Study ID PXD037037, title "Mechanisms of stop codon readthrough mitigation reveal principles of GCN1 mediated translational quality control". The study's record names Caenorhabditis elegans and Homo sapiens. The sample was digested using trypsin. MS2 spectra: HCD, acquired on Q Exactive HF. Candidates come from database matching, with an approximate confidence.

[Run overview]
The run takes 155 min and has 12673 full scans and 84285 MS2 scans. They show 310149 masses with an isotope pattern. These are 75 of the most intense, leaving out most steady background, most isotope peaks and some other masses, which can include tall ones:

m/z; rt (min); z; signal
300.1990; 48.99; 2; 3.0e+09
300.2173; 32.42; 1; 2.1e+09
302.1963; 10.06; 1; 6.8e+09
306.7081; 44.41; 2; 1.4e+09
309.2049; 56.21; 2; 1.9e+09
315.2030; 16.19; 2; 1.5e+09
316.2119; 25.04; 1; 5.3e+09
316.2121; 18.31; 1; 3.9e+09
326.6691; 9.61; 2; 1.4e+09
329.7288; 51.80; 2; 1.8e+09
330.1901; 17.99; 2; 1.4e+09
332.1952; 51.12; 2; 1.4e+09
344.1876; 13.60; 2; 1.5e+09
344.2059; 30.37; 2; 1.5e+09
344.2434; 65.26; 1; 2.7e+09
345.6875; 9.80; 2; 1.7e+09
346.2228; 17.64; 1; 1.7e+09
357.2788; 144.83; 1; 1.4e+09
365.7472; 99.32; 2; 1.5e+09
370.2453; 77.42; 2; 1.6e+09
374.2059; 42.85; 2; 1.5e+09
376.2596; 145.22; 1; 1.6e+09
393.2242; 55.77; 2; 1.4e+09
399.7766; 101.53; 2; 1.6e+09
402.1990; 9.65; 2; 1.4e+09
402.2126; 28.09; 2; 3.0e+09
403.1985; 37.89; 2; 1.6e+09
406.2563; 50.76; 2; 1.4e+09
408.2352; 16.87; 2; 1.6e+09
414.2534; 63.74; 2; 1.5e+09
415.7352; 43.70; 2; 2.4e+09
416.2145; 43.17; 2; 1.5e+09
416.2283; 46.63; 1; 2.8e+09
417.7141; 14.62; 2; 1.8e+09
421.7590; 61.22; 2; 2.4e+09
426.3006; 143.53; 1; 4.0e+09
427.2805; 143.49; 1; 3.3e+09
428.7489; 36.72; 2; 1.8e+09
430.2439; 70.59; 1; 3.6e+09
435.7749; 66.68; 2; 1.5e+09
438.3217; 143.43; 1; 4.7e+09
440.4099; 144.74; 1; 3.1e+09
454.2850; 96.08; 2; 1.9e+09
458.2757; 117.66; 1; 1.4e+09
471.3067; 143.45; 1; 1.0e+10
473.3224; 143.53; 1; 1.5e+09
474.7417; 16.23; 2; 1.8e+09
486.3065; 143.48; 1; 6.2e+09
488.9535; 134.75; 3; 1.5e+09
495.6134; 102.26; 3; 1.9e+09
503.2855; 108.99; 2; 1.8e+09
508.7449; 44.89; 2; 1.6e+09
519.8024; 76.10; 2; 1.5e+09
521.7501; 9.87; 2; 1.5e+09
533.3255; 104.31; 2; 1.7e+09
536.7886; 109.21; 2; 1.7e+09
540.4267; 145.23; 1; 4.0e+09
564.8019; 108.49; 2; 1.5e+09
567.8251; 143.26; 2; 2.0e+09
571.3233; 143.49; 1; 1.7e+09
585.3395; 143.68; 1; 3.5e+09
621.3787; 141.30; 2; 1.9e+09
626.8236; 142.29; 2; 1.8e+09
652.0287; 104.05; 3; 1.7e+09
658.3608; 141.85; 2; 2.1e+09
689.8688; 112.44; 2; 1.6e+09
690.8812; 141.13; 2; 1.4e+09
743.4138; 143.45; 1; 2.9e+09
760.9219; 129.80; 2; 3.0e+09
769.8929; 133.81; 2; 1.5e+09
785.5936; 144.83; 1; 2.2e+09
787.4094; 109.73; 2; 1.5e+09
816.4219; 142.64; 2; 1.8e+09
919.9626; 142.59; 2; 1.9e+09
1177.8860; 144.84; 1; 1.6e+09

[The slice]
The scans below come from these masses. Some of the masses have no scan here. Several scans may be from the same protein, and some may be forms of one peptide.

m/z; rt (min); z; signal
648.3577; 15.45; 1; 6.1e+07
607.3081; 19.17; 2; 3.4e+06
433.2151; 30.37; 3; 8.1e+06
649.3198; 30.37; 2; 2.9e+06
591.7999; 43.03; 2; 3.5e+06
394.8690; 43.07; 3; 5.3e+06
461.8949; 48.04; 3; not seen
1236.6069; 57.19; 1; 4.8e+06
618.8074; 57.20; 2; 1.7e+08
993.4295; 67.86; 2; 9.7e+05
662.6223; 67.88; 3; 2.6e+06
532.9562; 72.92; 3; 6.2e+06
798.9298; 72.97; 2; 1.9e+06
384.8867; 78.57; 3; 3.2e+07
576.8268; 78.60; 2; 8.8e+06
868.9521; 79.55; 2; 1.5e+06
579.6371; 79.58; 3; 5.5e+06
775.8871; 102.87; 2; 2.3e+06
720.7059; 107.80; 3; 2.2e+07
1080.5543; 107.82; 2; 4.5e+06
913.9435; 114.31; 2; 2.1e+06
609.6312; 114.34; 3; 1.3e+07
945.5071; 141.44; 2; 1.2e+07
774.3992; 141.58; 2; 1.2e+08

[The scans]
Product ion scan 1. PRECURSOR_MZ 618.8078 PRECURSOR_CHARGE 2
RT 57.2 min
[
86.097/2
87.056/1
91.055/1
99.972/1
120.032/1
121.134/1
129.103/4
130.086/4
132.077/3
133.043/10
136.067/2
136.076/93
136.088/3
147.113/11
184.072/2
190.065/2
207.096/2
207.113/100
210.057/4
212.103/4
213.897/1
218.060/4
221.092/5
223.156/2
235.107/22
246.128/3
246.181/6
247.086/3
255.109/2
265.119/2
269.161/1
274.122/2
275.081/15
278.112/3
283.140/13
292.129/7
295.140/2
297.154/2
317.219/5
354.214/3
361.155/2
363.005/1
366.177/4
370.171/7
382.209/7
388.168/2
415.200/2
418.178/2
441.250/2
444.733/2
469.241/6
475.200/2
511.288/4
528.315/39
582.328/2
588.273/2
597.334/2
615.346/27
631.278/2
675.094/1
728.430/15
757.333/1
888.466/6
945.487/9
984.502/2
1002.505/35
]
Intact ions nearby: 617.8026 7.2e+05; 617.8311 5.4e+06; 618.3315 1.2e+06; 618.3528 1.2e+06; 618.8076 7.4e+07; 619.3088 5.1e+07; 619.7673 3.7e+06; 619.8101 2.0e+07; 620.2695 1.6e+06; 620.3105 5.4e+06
Suggested sequence: AYGGC[+57.0215]LSPNAVK (99%)
Labelled peaks: 86.097 [imm(L/I)] | 87.056 [imm(N)] | 129.103 [y1-H2O+] | 130.086 [y1-NH3+] | 133.043 [imm(C(cam))] | 136.076 [imm(Y)] | 147.113 [y1+] | 190.065 [int. GC[+57.0215]-CO] | 207.113 [a2+] | 212.103 [int. PN] | 218.060 [int. GC[+57.0215]] | 221.092 [int. YG] | 235.107 [b2+] | 246.181 [y2+] | 274.122 [b3-H2O+] | 275.081 [int. GGC[+57.0215]] | 278.112 [int. YGG] | 283.140 [int. PNA] | 292.129 [b3+] | 317.219 [y3+] | 361.155 [int. C[+57.0215]LS] | 370.171 [int. SPNA] | 382.209 [int. PNAV] | 388.168 [int. GGC[+57.0215]L] | 418.178 [int. GC[+57.0215]LS] | 444.733 [y8++] | 511.288 [y5-NH3+] | 528.315 [y5+] | 597.334 [y6-H2O+] | 615.346 [y6+] | 728.430 [y7+] | 888.466 [y8+] | 945.487 [y9+] | 984.502 [y10-H2O+] | 1002.505 [y10+]

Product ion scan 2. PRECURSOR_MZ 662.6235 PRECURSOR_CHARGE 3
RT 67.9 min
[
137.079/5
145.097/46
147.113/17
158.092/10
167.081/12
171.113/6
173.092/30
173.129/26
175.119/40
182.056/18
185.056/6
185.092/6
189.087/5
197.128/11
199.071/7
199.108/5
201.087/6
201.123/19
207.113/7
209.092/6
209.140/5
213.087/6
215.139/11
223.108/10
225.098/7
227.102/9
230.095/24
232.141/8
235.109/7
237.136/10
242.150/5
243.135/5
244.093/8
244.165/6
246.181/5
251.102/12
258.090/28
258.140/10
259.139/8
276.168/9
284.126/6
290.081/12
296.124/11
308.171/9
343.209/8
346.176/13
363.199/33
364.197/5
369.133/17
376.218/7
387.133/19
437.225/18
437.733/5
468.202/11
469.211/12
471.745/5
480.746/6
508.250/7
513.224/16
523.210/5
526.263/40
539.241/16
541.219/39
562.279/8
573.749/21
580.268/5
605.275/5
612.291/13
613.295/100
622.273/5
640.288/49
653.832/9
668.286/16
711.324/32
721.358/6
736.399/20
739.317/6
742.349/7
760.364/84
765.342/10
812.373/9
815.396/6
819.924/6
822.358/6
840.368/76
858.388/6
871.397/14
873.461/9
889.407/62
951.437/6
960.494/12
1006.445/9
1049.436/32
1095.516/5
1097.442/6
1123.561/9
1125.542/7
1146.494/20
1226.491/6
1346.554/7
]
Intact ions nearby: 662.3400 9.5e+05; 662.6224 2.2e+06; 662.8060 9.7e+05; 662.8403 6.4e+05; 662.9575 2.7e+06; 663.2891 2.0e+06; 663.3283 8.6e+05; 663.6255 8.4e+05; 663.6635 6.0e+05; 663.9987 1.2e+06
Suggested sequence: TAC[+57.0215]AHVAEPC[+57.0215]EFSYSTR (99%)
Labelled peaks: 145.097 [a2+] | 158.092 [y1-NH3+] | 171.113 [int. VA] | 173.092 [b2+] | 175.119 [y1+] | 189.087 [int. ST] | 199.108 [int. EP-CO] | 201.087 [int. AE] | 207.113 [int. FS-CO] | 209.092 [int. EP-H2O] | 209.140 [int. HV-CO] | 223.108 [int. SY-CO] | 227.102 [int. EP] | 230.095 [int. PC[+57.0215]-CO] | 235.109 [int. FS] | 237.136 [int. HV] | 251.102 [int. SY] | 258.090 [int. PC[+57.0215]] | 259.139 [y2-NH3+] | 276.168 [y2+] | 290.081 [int. C[+57.0215]E] | 308.171 [int. AHV] | 346.176 [y3-NH3+] | 363.199 [y3+] | 369.133 [int. C[+57.0215]AH] | 387.133 [int. EPC[+57.0215]] | 468.202 [int. C[+57.0215]AHV] | 469.211 [b9++] | 508.250 [y4-H2O+] | 513.224 [a5+] | 523.210 [b5-H2O+] | 526.263 [y4+] | 541.219 [b5+] | 573.749 [y9++] | 612.291 [a6+] | 613.295 [y5+] | 622.273 [b6-H2O+] | 640.288 [b6+] | 711.324 [b7+] | 742.349 [y6-H2O+] | 760.364 [y6+] | 812.373 [a8+] | 822.358 [b8-H2O+] | 840.368 [b8+] | 871.397 [y7-H2O+] | 889.407 [y7+] | 1049.436 [y8+] | 1097.442 [b10+] | 1146.494 [y9+] | 1226.491 [b11+]

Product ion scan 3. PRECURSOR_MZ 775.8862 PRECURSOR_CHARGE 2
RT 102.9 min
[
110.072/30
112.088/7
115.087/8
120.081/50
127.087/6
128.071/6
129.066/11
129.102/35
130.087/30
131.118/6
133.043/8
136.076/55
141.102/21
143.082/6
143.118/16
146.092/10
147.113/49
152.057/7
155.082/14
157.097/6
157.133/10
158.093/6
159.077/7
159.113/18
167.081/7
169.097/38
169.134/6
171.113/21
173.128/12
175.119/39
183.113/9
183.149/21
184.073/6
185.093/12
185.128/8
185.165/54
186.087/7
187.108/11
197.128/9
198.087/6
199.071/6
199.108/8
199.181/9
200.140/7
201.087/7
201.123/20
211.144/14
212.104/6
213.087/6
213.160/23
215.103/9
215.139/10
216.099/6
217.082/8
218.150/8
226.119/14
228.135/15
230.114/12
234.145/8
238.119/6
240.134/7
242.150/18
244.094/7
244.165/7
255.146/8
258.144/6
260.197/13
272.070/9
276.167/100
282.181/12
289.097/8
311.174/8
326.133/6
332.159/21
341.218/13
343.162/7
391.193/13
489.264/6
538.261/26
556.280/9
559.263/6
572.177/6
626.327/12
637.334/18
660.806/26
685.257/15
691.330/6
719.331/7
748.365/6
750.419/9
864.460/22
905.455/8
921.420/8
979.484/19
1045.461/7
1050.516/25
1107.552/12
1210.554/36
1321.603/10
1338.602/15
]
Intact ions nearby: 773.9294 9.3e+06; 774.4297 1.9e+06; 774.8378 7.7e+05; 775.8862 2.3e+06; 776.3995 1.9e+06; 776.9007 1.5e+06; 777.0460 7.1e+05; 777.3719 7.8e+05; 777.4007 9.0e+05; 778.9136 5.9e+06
Suggested sequence: VIQC[+57.0215]ADNLVFDTR (99%)
Labelled peaks: 112.088 [imm(R-NH3)] | 120.081 [imm(F)] | 133.043 [imm(C(cam))] | 158.093 [y1-NH3+] | 175.119 [y1+] | 185.165 [a2+] | 213.160 [b2+] | 276.167 [y2+] | 341.218 [b3+] | 343.162 [int. DNL] | 391.193 [y3+] | 538.261 [y4+] | 637.334 [y5+] | 660.806 [y11-H2O++] | 750.419 [y6+] | 864.460 [y7+] | 979.484 [y8+] | 1050.516 [y9+] | 1210.554 [y10+] | 1338.602 [y11+]

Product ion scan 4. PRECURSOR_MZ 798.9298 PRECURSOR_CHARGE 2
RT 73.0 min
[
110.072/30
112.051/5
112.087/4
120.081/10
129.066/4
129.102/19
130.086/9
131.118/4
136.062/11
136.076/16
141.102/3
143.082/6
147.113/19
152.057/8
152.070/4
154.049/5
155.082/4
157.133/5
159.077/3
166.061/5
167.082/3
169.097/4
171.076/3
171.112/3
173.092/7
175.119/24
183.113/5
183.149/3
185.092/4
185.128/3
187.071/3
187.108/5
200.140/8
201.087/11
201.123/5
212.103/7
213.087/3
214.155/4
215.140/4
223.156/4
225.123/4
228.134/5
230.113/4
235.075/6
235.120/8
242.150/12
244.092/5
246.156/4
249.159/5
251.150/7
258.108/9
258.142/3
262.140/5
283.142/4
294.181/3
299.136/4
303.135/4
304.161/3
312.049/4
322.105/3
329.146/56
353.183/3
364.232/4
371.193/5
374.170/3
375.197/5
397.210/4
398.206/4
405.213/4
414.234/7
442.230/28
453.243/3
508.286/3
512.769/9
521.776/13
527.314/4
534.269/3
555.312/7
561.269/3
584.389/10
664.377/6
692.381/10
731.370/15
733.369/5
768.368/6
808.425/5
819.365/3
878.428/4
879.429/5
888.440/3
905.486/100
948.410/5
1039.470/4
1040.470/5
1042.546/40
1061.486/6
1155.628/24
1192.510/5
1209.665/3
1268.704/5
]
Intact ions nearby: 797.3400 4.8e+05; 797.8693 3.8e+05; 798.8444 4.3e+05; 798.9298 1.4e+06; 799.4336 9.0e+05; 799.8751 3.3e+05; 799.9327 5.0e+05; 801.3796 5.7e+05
Suggested sequence: AEQILHPSNVYVAR (99%)
Labelled peaks: 110.072 [imm(H)] | 112.087 [imm(R-NH3)] | 136.076 [imm(Y)] | 167.082 [int. PS-H2O] | 171.112 [int. VA] | 173.092 [a2+] | 175.119 [y1+] | 185.092 [int. PS] | 201.087 [b2+] | 214.155 [int. QI-CO] | 223.156 [int. LH-CO] | 230.113 [int. EQ-CO] | 235.120 [int. HP] | 242.150 [int. QI] | 246.156 [y2+] | 251.150 [int. LH] | 258.108 [int. EQ] | 299.136 [int. PSN] | 329.146 [b3+] | 353.183 [int. EQI-H2O] | 364.232 [int. ILH] | 371.193 [int. EQI] | 398.206 [int. PSNV] | 414.234 [a4+] | 442.230 [b4+] | 453.243 [y8++] | 508.286 [y4+] | 512.769 [y9-H2O++] | 521.776 [y9++] | 555.312 [b5+] | 561.269 [int. PSNVY] | 664.377 [a6+] | 692.381 [b6+] | 808.425 [y7+] | 905.486 [y8+] | 1042.546 [y9+] | 1155.628 [y10+] | 1268.704 [y11+]

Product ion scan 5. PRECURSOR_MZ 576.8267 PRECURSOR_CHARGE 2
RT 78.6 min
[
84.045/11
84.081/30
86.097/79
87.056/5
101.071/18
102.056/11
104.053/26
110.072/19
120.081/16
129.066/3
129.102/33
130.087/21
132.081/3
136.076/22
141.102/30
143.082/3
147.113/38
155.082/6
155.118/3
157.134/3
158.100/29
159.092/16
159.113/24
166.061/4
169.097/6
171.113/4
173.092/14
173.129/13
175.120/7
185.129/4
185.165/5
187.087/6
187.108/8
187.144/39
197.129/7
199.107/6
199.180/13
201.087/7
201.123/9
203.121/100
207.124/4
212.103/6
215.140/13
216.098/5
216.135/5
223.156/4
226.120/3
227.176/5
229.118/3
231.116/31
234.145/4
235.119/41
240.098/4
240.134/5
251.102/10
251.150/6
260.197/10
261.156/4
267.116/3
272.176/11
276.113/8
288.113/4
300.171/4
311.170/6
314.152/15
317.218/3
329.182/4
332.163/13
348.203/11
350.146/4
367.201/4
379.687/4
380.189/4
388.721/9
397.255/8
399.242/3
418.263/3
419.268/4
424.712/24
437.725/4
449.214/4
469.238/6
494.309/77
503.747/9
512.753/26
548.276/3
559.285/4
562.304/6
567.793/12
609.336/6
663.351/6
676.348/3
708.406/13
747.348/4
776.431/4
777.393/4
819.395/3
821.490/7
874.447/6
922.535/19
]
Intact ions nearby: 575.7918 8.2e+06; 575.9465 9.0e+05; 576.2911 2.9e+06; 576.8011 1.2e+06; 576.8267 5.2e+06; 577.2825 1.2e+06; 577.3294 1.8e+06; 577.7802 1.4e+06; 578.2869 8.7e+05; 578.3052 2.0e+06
Suggested sequence: MVTIVDPHIK (99%)
Labelled peaks: 84.081 [imm(K-NH3)] | 86.097 [imm(L/I)] | 104.053 [imm(M)] | 110.072 [imm(H)] | 129.102 [y1-H2O+] | 130.087 [y1-NH3+] | 147.113 [y1+] | 203.121 [a2+] | 231.116 [b2+] | 260.197 [y2+] | 314.152 [b3-H2O+] | 332.163 [b3+] | 348.203 [int. PHI] | 350.146 [int. DPH] | 397.255 [y3+] | 449.214 [int. VDPH] | 494.309 [y4+] | 609.336 [y5+] | 708.406 [y6+] | 821.490 [y7+] | 922.535 [y8+]

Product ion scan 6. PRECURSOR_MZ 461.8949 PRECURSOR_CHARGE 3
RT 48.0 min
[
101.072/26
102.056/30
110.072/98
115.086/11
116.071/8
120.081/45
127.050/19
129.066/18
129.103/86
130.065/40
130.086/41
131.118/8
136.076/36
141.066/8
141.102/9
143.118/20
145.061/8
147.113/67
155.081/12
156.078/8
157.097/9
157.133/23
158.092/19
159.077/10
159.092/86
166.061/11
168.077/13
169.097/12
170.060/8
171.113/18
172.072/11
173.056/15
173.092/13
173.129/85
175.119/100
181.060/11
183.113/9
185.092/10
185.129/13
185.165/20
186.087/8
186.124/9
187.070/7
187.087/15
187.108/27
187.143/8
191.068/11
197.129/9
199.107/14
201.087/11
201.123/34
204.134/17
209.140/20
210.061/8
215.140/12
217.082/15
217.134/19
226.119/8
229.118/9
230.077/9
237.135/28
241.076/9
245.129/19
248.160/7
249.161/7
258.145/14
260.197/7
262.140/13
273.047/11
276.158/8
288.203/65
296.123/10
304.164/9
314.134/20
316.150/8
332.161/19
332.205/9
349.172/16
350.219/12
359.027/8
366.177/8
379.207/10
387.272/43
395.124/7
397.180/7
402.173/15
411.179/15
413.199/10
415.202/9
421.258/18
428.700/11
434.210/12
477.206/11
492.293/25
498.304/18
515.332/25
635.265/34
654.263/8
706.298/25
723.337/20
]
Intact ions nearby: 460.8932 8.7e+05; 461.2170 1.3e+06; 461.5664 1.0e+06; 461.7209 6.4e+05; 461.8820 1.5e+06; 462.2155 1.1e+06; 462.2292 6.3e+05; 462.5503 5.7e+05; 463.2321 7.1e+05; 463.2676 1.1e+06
Suggested sequence: HVIAAWAGNDSDK (99%)
Labelled peaks: 110.072 [imm(H)] | 129.103 [y1-H2O+] | 130.086 [y1-NH3+] | 147.113 [y1+] | 159.092 [imm(W)] | 209.140 [a2+] | 237.135 [b2+] | 262.140 [y2+] | 332.205 [b3-H2O+] | 349.172 [y3+] | 350.219 [b3+] | 421.258 [b4+] | 492.293 [b5+] | 635.265 [y6+] | 706.298 [y7+]

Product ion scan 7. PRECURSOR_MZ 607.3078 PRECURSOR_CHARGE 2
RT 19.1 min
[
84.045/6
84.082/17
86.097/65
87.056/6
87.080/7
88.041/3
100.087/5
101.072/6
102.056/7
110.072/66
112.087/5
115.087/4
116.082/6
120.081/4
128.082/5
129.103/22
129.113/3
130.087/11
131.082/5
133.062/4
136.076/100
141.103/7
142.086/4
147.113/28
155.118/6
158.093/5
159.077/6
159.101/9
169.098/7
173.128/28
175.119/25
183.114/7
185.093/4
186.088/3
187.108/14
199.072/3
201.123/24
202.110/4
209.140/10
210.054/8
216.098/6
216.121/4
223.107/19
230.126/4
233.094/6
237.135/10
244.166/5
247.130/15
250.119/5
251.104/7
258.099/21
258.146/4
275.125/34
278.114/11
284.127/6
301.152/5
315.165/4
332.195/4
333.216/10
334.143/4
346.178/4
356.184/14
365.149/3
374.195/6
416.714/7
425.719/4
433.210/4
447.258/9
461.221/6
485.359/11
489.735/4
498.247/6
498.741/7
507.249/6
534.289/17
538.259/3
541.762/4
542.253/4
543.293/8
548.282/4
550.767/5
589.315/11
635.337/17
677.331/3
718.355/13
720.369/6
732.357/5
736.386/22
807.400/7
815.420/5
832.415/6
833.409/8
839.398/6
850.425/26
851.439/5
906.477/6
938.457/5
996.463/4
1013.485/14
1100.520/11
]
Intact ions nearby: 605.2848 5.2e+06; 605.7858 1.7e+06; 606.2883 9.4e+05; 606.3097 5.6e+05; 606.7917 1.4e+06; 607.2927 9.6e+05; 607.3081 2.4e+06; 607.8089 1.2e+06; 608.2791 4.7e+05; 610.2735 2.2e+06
Suggested sequence: LSYNTTSNK[+58.0055]K (75%)
Labelled peaks: 84.082 [imm(K-NH3)] | 86.097 [imm(L/I)] | 87.056 [imm(N)] | 129.103 [y1-H2O+] | 130.087 [y1-NH3+] | 136.076 [imm(Y)] | 147.113 [y1+] | 173.128 [a2+] | 183.114 [b2-H2O+] | 201.123 [b2+] | 216.098 [int. NT] | 223.107 [int. SY-CO] | 233.094 [int. SY-H2O] | 250.119 [int. YN-CO] | 251.104 [int. SY] | 278.114 [int. YN] | 301.152 [int. NK[+58.0055]] | 333.216 [y2+] | 346.178 [b3-H2O+] | 365.149 [int. SYN] | 416.714 [y7-H2O++] | 425.719 [y7++] | 447.258 [y3+] | 498.247 [y8-H2O++] | 498.741 [y8-NH3++] | 507.249 [y8++] | 534.289 [y4+] | 541.762 [y9-H2O++] | 542.253 [y9-NH3++] | 550.767 [y9++] | 635.337 [y5+] | 736.386 [y6+] | 832.415 [y7-H2O+] | 833.409 [y7-NH3+] | 850.425 [y7+] | 996.463 [y8-NH3+] | 1013.485 [y8+] | 1100.520 [y9+]

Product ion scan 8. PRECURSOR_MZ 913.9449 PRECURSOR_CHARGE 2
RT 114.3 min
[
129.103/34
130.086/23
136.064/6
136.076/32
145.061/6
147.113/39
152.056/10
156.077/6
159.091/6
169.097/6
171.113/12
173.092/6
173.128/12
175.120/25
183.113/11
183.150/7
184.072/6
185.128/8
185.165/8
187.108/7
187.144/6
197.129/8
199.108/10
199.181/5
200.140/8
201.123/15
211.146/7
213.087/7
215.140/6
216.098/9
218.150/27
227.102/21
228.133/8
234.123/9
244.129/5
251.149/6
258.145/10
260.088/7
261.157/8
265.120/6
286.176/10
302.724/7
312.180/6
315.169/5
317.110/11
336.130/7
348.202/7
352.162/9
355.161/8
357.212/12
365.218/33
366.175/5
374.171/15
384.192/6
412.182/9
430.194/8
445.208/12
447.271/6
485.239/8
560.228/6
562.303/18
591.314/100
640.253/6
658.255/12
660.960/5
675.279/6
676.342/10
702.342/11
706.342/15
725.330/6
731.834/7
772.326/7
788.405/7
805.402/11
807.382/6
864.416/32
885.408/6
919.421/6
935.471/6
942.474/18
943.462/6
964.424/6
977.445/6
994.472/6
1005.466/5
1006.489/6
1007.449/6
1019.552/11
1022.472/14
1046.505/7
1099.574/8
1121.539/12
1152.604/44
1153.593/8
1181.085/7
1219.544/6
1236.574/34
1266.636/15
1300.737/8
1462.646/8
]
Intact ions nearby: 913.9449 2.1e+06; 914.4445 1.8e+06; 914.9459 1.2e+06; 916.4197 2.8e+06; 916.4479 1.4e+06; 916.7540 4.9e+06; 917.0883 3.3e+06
Suggested sequence: LGSGDMNPLHVDPEFAK (99%)
Labelled peaks: 129.103 [y1-H2O+] | 130.086 [y1-NH3+] | 145.061 [int. GS] | 147.113 [y1+] | 171.113 [b2+] | 183.150 [int. PL-CO] | 199.108 [int. PE-CO] | 200.140 [y2-H2O+] | 201.123 [y2-NH3+] | 211.146 [int. PL] | 213.087 [int. DP] | 218.150 [y2+] | 227.102 [int. PE] | 251.149 [int. LH] | 258.145 [b3+] | 260.088 [int. SGD] | 315.169 [b4+] | 317.110 [int. GSGD] | 348.202 [int. PLH] | 352.162 [int. HVD] | 365.218 [y3+] | 374.171 [int. PEF] | 412.182 [b5-H2O+] | 430.194 [b5+] | 445.208 [int. PEFA] | 447.271 [int. PLHV] | 591.314 [y5+] | 658.255 [b7-NH3+] | 675.279 [b7+] | 706.342 [y6+] | 731.834 [b14++] | 772.326 [b8+] | 805.402 [y7+] | 885.408 [b9+] | 942.474 [y8+] | 994.472 [a10+] | 1022.472 [b10+] | 1121.539 [b11+] | 1152.604 [y10+] | 1219.544 [b12-NH3+] | 1236.574 [b12+] | 1266.636 [y11+]

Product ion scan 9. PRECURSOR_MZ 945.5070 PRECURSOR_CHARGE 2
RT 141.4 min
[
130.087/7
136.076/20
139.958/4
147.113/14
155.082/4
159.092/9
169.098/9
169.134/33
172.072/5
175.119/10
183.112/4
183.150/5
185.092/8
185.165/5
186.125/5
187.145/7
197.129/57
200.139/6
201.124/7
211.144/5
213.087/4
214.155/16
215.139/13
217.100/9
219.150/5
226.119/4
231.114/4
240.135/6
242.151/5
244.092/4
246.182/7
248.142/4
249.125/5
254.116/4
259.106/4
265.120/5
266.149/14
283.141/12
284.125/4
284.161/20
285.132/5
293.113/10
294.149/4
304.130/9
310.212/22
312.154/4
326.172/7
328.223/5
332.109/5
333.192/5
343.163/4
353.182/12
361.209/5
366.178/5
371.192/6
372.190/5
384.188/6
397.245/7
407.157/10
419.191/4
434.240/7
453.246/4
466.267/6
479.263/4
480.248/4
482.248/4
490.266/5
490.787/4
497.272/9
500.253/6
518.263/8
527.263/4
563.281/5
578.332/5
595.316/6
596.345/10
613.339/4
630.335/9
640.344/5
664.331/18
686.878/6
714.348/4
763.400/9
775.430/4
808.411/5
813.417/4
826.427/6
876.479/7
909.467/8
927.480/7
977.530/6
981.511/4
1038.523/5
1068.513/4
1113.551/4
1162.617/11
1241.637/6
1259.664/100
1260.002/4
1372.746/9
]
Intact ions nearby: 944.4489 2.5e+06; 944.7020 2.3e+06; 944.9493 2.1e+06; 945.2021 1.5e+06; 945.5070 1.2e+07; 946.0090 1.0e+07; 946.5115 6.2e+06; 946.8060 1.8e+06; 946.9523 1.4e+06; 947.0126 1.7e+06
Suggested sequence: FSSPVLPGQTLVTETWK (99%)
Labelled peaks: 130.087 [y1-NH3+] | 147.113 [y1+] | 159.092 [imm(W)] | 217.100 [b2-H2O+] | 266.149 [int. SPV-H2O] | 283.141 [int. PGQ] | 284.161 [int. SPV] | 294.149 [a3+] | 304.130 [b3-H2O+] | 310.212 [int. PVL] | 333.192 [y2+] | 371.192 [int. SSPV] | 384.188 [int. PGQT] | 397.245 [int. SPVL] | 419.191 [b4+] | 434.240 [y3+] | 490.266 [a5+] | 497.272 [int. PGQTL] | 500.253 [b5-H2O+] | 518.263 [b5+] | 563.281 [y4+] | 596.345 [int. PGQTLV] | 613.339 [b6-H2O+] | 630.335 [y11++] | 664.331 [y5+] | 686.878 [y12++] | 763.400 [y6+] | 876.479 [y7+] | 977.530 [y8+] | 1162.617 [y10+] | 1259.664 [y11+] | 1372.746 [y12+]

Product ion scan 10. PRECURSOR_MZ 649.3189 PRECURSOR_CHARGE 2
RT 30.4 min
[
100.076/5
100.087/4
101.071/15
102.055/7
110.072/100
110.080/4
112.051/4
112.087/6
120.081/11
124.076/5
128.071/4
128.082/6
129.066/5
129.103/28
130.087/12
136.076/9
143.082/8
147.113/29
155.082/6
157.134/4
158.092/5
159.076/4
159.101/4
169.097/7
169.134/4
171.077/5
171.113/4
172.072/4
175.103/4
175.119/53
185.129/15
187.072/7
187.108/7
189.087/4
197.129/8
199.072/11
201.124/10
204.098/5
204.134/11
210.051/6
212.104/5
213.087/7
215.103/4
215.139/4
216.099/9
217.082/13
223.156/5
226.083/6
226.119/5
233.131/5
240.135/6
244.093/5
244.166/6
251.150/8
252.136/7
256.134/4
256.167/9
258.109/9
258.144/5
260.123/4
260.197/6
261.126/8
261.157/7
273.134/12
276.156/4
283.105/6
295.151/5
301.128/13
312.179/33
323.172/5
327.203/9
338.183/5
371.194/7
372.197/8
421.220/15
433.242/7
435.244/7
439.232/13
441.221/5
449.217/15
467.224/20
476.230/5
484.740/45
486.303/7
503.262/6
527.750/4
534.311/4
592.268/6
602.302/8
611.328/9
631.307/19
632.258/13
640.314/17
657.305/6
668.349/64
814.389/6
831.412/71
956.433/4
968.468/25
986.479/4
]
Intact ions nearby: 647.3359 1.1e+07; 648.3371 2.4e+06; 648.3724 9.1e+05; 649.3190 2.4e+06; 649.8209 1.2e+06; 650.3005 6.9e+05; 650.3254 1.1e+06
Suggested sequence: ESIHYGGIEHR (99%)
Labelled peaks: 102.055 [a1+] | 110.072 [imm(H)] | 112.087 [imm(R-NH3)] | 136.076 [imm(Y)] | 158.092 [y1-NH3+] | 171.113 [int. GI] | 175.119 [y1+] | 189.087 [a2+] | 199.072 [b2-H2O+] | 201.124 [int. SI] | 217.082 [b2+] | 223.156 [int. IH-CO] | 251.150 [int. IH] | 273.134 [int. HY-CO] | 295.151 [y2-NH3+] | 301.128 [int. HY] | 312.179 [y2+] | 338.183 [int. SIH] | 439.232 [a4+] | 441.221 [y3+] | 449.217 [b4-H2O+] | 467.224 [b4+] | 476.230 [y8-NH3++] | 484.740 [y8++] | 611.328 [y5+] | 640.314 [precursor-H2O++] | 668.349 [y6+] | 814.389 [y7-NH3+] | 831.412 [y7+] | 968.468 [y8+]

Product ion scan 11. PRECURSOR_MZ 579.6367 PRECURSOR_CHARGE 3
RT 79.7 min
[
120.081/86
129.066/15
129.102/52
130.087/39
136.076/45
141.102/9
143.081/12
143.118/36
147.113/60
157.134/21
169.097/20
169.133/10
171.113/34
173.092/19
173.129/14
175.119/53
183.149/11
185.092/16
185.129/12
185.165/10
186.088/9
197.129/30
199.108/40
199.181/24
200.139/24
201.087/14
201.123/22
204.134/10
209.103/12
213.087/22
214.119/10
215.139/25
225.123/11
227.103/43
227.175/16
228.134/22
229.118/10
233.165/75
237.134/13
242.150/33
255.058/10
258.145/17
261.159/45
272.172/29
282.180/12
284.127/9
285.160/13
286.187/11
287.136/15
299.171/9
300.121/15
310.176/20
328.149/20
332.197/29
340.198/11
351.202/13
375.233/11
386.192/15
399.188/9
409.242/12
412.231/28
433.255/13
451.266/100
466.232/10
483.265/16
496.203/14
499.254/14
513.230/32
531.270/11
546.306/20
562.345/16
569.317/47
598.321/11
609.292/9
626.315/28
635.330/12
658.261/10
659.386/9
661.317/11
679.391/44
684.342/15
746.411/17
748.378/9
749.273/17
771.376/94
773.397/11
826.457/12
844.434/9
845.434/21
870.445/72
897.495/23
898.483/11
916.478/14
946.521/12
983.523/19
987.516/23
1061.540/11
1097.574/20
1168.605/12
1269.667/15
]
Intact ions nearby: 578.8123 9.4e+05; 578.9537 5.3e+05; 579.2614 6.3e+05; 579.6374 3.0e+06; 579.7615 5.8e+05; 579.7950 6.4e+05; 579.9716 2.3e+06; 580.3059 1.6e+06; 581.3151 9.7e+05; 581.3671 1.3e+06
Suggested sequence: GALPETANIVSDGHTVR (99%)
Labelled peaks: 129.066 [b2+] | 175.119 [y1+] | 242.150 [b3+] | 282.180 [int. ALP] | 285.160 [y5++] | 287.136 [int. TAN] | 299.171 [int. ANI] | 328.149 [int. PET] | 375.233 [y3+] | 386.192 [y7++] | 399.188 [int. PETA] | 483.265 [y9-H2O++] | 499.254 [y14+++] | 513.230 [int. PETAN] | 569.317 [y5+] | 626.315 [int. PETANI] | 635.330 [y12++] | 684.342 [y6+] | 748.378 [y14++] | 771.376 [y7+] | 870.445 [y8+] | 983.523 [y9+] | 1097.574 [y10+] | 1269.667 [y12+]

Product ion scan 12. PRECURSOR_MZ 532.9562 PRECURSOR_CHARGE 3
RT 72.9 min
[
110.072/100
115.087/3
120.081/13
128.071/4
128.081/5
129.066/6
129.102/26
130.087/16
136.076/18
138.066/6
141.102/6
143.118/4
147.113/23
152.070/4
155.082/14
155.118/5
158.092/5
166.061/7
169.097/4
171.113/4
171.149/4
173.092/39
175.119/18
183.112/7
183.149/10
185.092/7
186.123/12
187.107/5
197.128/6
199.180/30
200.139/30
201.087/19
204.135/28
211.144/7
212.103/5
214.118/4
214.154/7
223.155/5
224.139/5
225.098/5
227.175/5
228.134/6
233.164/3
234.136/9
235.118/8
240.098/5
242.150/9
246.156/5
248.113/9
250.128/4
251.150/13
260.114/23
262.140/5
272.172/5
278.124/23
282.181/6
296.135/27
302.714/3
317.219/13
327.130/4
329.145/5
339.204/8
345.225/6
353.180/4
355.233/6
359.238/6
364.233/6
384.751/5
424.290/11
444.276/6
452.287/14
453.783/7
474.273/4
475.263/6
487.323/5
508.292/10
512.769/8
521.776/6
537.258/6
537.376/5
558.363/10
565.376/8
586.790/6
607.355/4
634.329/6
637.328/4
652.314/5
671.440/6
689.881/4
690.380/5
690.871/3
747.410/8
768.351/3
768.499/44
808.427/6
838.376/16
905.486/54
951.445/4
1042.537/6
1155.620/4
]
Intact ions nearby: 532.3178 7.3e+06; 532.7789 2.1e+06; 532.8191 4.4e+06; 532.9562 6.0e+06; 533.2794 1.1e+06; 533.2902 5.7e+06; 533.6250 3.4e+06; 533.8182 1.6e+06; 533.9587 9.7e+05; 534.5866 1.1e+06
Same neutral mass as scan 4, at another charge and at about the same time. Recurring here: scan 4's y1+, y2+, y4+, y7+, y8+, y9+, y9++ and y10+.
Suggested sequence: AEQILHPSNVYVAR (99%)
Labelled peaks: 110.072 [imm(H)] | 136.076 [imm(Y)] | 158.092 [y1-NH3+] | 173.092 [a2+] | 175.119 [y1+] | 201.087 [b2+] | 246.156 [y2+] | 329.145 [b3+] | 345.225 [y3+] | 355.233 [int. QIL] | 364.233 [int. ILH] | 508.292 [y4+] | 512.769 [y9-H2O++] | 521.776 [y9++] | 607.355 [y5+] | 689.881 [y12-H2O++] | 690.380 [y12-NH3++] | 808.427 [y7+] | 905.486 [y8+] | 1042.537 [y9+] | 1155.620 [y10+]

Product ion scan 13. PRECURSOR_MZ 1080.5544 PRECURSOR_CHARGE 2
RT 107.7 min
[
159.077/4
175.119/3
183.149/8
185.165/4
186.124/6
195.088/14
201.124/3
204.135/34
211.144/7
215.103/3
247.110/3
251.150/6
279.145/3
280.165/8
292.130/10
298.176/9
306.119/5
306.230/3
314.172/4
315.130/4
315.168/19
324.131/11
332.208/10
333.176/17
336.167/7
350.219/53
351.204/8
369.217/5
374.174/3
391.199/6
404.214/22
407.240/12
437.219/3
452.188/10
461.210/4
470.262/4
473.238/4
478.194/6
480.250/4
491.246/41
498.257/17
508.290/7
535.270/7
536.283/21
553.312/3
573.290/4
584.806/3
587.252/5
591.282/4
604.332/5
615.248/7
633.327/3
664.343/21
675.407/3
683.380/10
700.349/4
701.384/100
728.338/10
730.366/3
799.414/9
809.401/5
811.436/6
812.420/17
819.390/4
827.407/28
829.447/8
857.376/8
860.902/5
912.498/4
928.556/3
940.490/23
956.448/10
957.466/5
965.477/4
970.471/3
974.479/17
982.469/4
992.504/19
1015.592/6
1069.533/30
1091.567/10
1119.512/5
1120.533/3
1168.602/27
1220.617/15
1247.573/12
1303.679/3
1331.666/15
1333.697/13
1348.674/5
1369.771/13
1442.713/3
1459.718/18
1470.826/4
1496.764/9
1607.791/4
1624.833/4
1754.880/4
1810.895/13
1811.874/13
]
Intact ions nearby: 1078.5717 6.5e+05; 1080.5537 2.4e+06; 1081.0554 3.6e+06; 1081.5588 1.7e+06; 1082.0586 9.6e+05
Suggested sequence: VLHGEQYIEVYQPLSAEGK (99%)
Labelled peaks: 159.077 [int. SA] | 183.149 [int. PL-CO] | 185.165 [a2+] | 186.124 [y2-H2O+] | 195.088 [int. HG] | 201.124 [int. LS] | 204.135 [y2+] | 211.144 [int. PL] | 251.150 [int. LH] | 280.165 [int. PLS-H2O] | 292.130 [int. QY] | 298.176 [int. PLS] | 306.119 [int. HGE-H2O] | 315.130 [int. GEQ] | 315.168 [y3-H2O+] | 324.131 [int. HGE] | 332.208 [b3-H2O+] | 333.176 [y3+] | 350.219 [b3+] | 391.199 [int. VYQ] | 404.214 [y4+] | 407.240 [b4+] | 437.219 [int. LHGE] | 452.188 [int. HGEQ] | 473.238 [y5-H2O+] | 478.194 [int. GEQY] | 491.246 [y5+] | 498.257 [int. PLSAE] | 508.290 [a5+] | 535.270 [b9++] | 536.283 [b5+] | 584.806 [b10++] | 604.332 [y6+] | 664.343 [b6+] | 683.380 [y7-H2O+] | 701.384 [y7+] | 730.366 [b12++] | 799.414 [a7+] | 809.401 [b7-H2O+] | 811.436 [y8-H2O+] | 812.420 [y8-NH3+] | 827.407 [b7+] | 829.447 [y8+] | 912.498 [a8+] | 940.490 [b8+] | 965.477 [y17-H2O++] | 970.471 [b17-NH3++] | 974.479 [y17++] | 992.504 [y9+] | 1069.533 [b9+] | 1091.567 [y10+] | 1168.602 [b10+] | 1220.617 [y11+] | 1331.666 [b11+] | 1333.697 [y12+] | 1459.718 [b12+] | 1496.764 [y13+] | 1607.791 [y14-NH3+] | 1624.833 [y14+] | 1810.895 [y16+]

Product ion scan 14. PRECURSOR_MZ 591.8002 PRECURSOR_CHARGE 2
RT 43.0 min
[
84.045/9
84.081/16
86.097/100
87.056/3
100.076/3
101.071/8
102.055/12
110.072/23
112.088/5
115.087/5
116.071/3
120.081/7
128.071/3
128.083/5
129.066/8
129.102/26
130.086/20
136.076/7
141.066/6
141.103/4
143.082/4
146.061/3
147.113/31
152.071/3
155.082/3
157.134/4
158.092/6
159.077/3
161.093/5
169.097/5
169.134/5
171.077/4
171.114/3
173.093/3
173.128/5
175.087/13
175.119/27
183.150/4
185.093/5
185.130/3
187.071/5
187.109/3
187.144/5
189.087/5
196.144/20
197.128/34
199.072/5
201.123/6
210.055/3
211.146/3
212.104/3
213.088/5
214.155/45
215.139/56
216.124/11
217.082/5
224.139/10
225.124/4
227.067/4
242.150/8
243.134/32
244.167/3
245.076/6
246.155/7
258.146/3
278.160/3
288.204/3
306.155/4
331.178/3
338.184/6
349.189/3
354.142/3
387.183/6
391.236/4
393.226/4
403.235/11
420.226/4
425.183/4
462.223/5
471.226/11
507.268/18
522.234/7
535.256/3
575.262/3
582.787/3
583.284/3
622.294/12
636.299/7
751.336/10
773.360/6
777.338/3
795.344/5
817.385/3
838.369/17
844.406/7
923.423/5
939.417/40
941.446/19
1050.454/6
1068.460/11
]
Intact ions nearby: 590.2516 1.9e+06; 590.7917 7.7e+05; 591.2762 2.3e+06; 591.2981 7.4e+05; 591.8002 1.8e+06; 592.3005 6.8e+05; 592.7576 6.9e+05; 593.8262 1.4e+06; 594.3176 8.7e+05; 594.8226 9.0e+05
Suggested sequence: QLPAHTDAW[+15.9949]K (90%)
Labelled peaks: 84.045 [imm(Q-NH3)] | 84.081 [imm(K-NH3)] | 86.097 [imm(L/I)] | 101.071 [a1+] | 110.072 [imm(H)] | 129.102 [y1-H2O+] | 130.086 [y1-NH3+] | 147.113 [y1+] | 214.155 [a2+] | 224.139 [b2-H2O+] | 225.124 [b2-NH3+] | 242.150 [b2+] | 306.155 [int. PAH] | 331.178 [y2-H2O+] | 349.189 [y2+] | 354.142 [int. HTD] | 387.183 [y6++] | 420.226 [y3+] | 462.223 [y8-H2O++] | 471.226 [y8++] | 522.234 [int. PAHTD] | 535.256 [y4+] | 582.787 [precursor-H2O++] | 583.284 [precursor-NH3++] | 636.299 [y5+] | 773.360 [y6+] | 817.385 [b8-NH3+] | 844.406 [y7+] | 941.446 [y8+]

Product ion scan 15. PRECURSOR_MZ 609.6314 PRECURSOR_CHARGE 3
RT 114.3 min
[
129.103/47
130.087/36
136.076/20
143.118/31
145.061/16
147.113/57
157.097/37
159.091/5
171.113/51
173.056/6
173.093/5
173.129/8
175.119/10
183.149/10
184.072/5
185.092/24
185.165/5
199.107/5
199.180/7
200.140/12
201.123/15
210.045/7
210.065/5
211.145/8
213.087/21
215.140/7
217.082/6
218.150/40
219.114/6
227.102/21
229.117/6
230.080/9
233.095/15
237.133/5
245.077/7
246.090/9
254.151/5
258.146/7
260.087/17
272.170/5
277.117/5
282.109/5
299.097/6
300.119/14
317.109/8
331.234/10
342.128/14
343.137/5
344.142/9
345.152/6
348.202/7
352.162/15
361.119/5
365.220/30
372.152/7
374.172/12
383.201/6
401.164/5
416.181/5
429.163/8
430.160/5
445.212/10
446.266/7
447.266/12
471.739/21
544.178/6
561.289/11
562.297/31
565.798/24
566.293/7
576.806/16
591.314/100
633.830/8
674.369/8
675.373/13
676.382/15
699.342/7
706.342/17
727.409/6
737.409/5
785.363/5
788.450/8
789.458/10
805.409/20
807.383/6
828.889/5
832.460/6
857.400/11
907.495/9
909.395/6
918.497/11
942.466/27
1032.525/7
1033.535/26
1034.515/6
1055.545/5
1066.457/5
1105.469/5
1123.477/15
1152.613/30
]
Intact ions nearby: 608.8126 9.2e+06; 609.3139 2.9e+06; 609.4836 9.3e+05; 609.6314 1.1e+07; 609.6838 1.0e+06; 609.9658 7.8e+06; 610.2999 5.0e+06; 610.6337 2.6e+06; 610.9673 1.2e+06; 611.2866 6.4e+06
Same neutral mass as scan 8, in a different charge state and at about the same time. Recurring here: scan 8's y1+, y2+, y3+, y5+, y6+, y7+, y8+ and y10+.
Suggested sequence: LGSGDMNPLHVDPEFAK (99%)
Labelled peaks: 129.103 [y1-H2O+] | 130.087 [y1-NH3+] | 143.118 [a2+] | 147.113 [y1+] | 171.113 [b2+] | 200.140 [y2-H2O+] | 201.123 [y2-NH3+] | 218.150 [y2+] | 258.146 [b3+] | 260.087 [int. SGD] | 317.109 [int. GSGD] | 342.128 [int. DPE] | 348.202 [int. PLH] | 352.162 [int. HVD] | 361.119 [int. DMN] | 365.220 [y3+] | 374.172 [int. PEF] | 445.212 [int. PEFA] | 471.739 [y8++] | 562.297 [int. PLHVD] | 576.806 [y10++] | 591.314 [y5+] | 633.830 [y11++] | 699.342 [y12++] | 706.342 [y6+] | 785.363 [y14++] | 805.409 [y7+] | 828.889 [y15++] | 857.400 [y16++] | 942.466 [y8+] | 1055.545 [y9+] | 1152.613 [y10+]
Probably mixed in: SPDELIDDLAK/2 at m/z 608.31, with 185.092 [b2+] | 300.119 [b3+] | 331.234 [y3+] | 429.163 [b4+] | 561.289 [y5+] | 674.369 [y6+]

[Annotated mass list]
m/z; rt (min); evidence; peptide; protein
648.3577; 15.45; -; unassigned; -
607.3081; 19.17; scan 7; LSYNTTSNK[+58.0055]K (uncertain); rpl-34, if the peptide is right
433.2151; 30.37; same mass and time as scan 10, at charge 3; ESIHYGGIEHR; aagr-3
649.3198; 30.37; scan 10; ESIHYGGIEHR; aagr-3
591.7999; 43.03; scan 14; QLPAHTDAW[+15.9949]K; Complex I-B12 (Q9NAI7)
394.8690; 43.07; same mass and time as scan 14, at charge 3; QLPAHTDAW[+15.9949]K; Complex I-B12 (Q9NAI7)
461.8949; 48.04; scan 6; HVIAAWAGNDSDK; maoc-1
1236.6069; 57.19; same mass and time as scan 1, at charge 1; AYGGC[+57.0215]LSPNAVK; rpl-34
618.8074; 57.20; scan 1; AYGGC[+57.0215]LSPNAVK; rpl-34
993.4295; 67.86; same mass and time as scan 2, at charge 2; TAC[+57.0215]AHVAEPC[+57.0215]EFSYSTR; maoc-1
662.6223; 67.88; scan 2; TAC[+57.0215]AHVAEPC[+57.0215]EFSYSTR; maoc-1
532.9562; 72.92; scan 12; AEQILHPSNVYVAR; set-18
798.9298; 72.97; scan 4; AEQILHPSNVYVAR; set-18
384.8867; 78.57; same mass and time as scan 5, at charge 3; MVTIVDPHIK; aagr-3
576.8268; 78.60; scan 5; MVTIVDPHIK; aagr-3
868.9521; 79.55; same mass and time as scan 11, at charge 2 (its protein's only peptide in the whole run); GALPETANIVSDGHTVR; chp-1 (rests on one peptide)
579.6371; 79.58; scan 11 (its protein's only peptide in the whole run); GALPETANIVSDGHTVR; chp-1 (rests on one peptide)
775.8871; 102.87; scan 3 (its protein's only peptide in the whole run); VIQC[+57.0215]ADNLVFDTR; C39D10.7 (rests on one peptide)
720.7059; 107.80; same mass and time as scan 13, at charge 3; VLHGEQYIEVYQPLSAEGK; maoc-1
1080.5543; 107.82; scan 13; VLHGEQYIEVYQPLSAEGK; maoc-1
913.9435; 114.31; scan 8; LGSGDMNPLHVDPEFAK; maoc-1
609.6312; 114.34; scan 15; LGSGDMNPLHVDPEFAK; maoc-1
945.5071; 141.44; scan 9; FSSPVLPGQTLVTETWK; maoc-1
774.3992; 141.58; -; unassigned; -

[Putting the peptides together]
- Scans 2, 6, 8, 9, 13 and 15: 5 peptides of MaoC-like domain-containing protein (maoc-1, Q19058). These scans cover residues 5-21, 78-96, 182-198, 219-231 and 239-255 of its 298 residues.
- Scans 5 and 10: 2 peptides of Glucosidase II subunit alpha (aagr-3, Q9U3F8). These scans cover residues 423-432 and 519-529 of its 910 residues.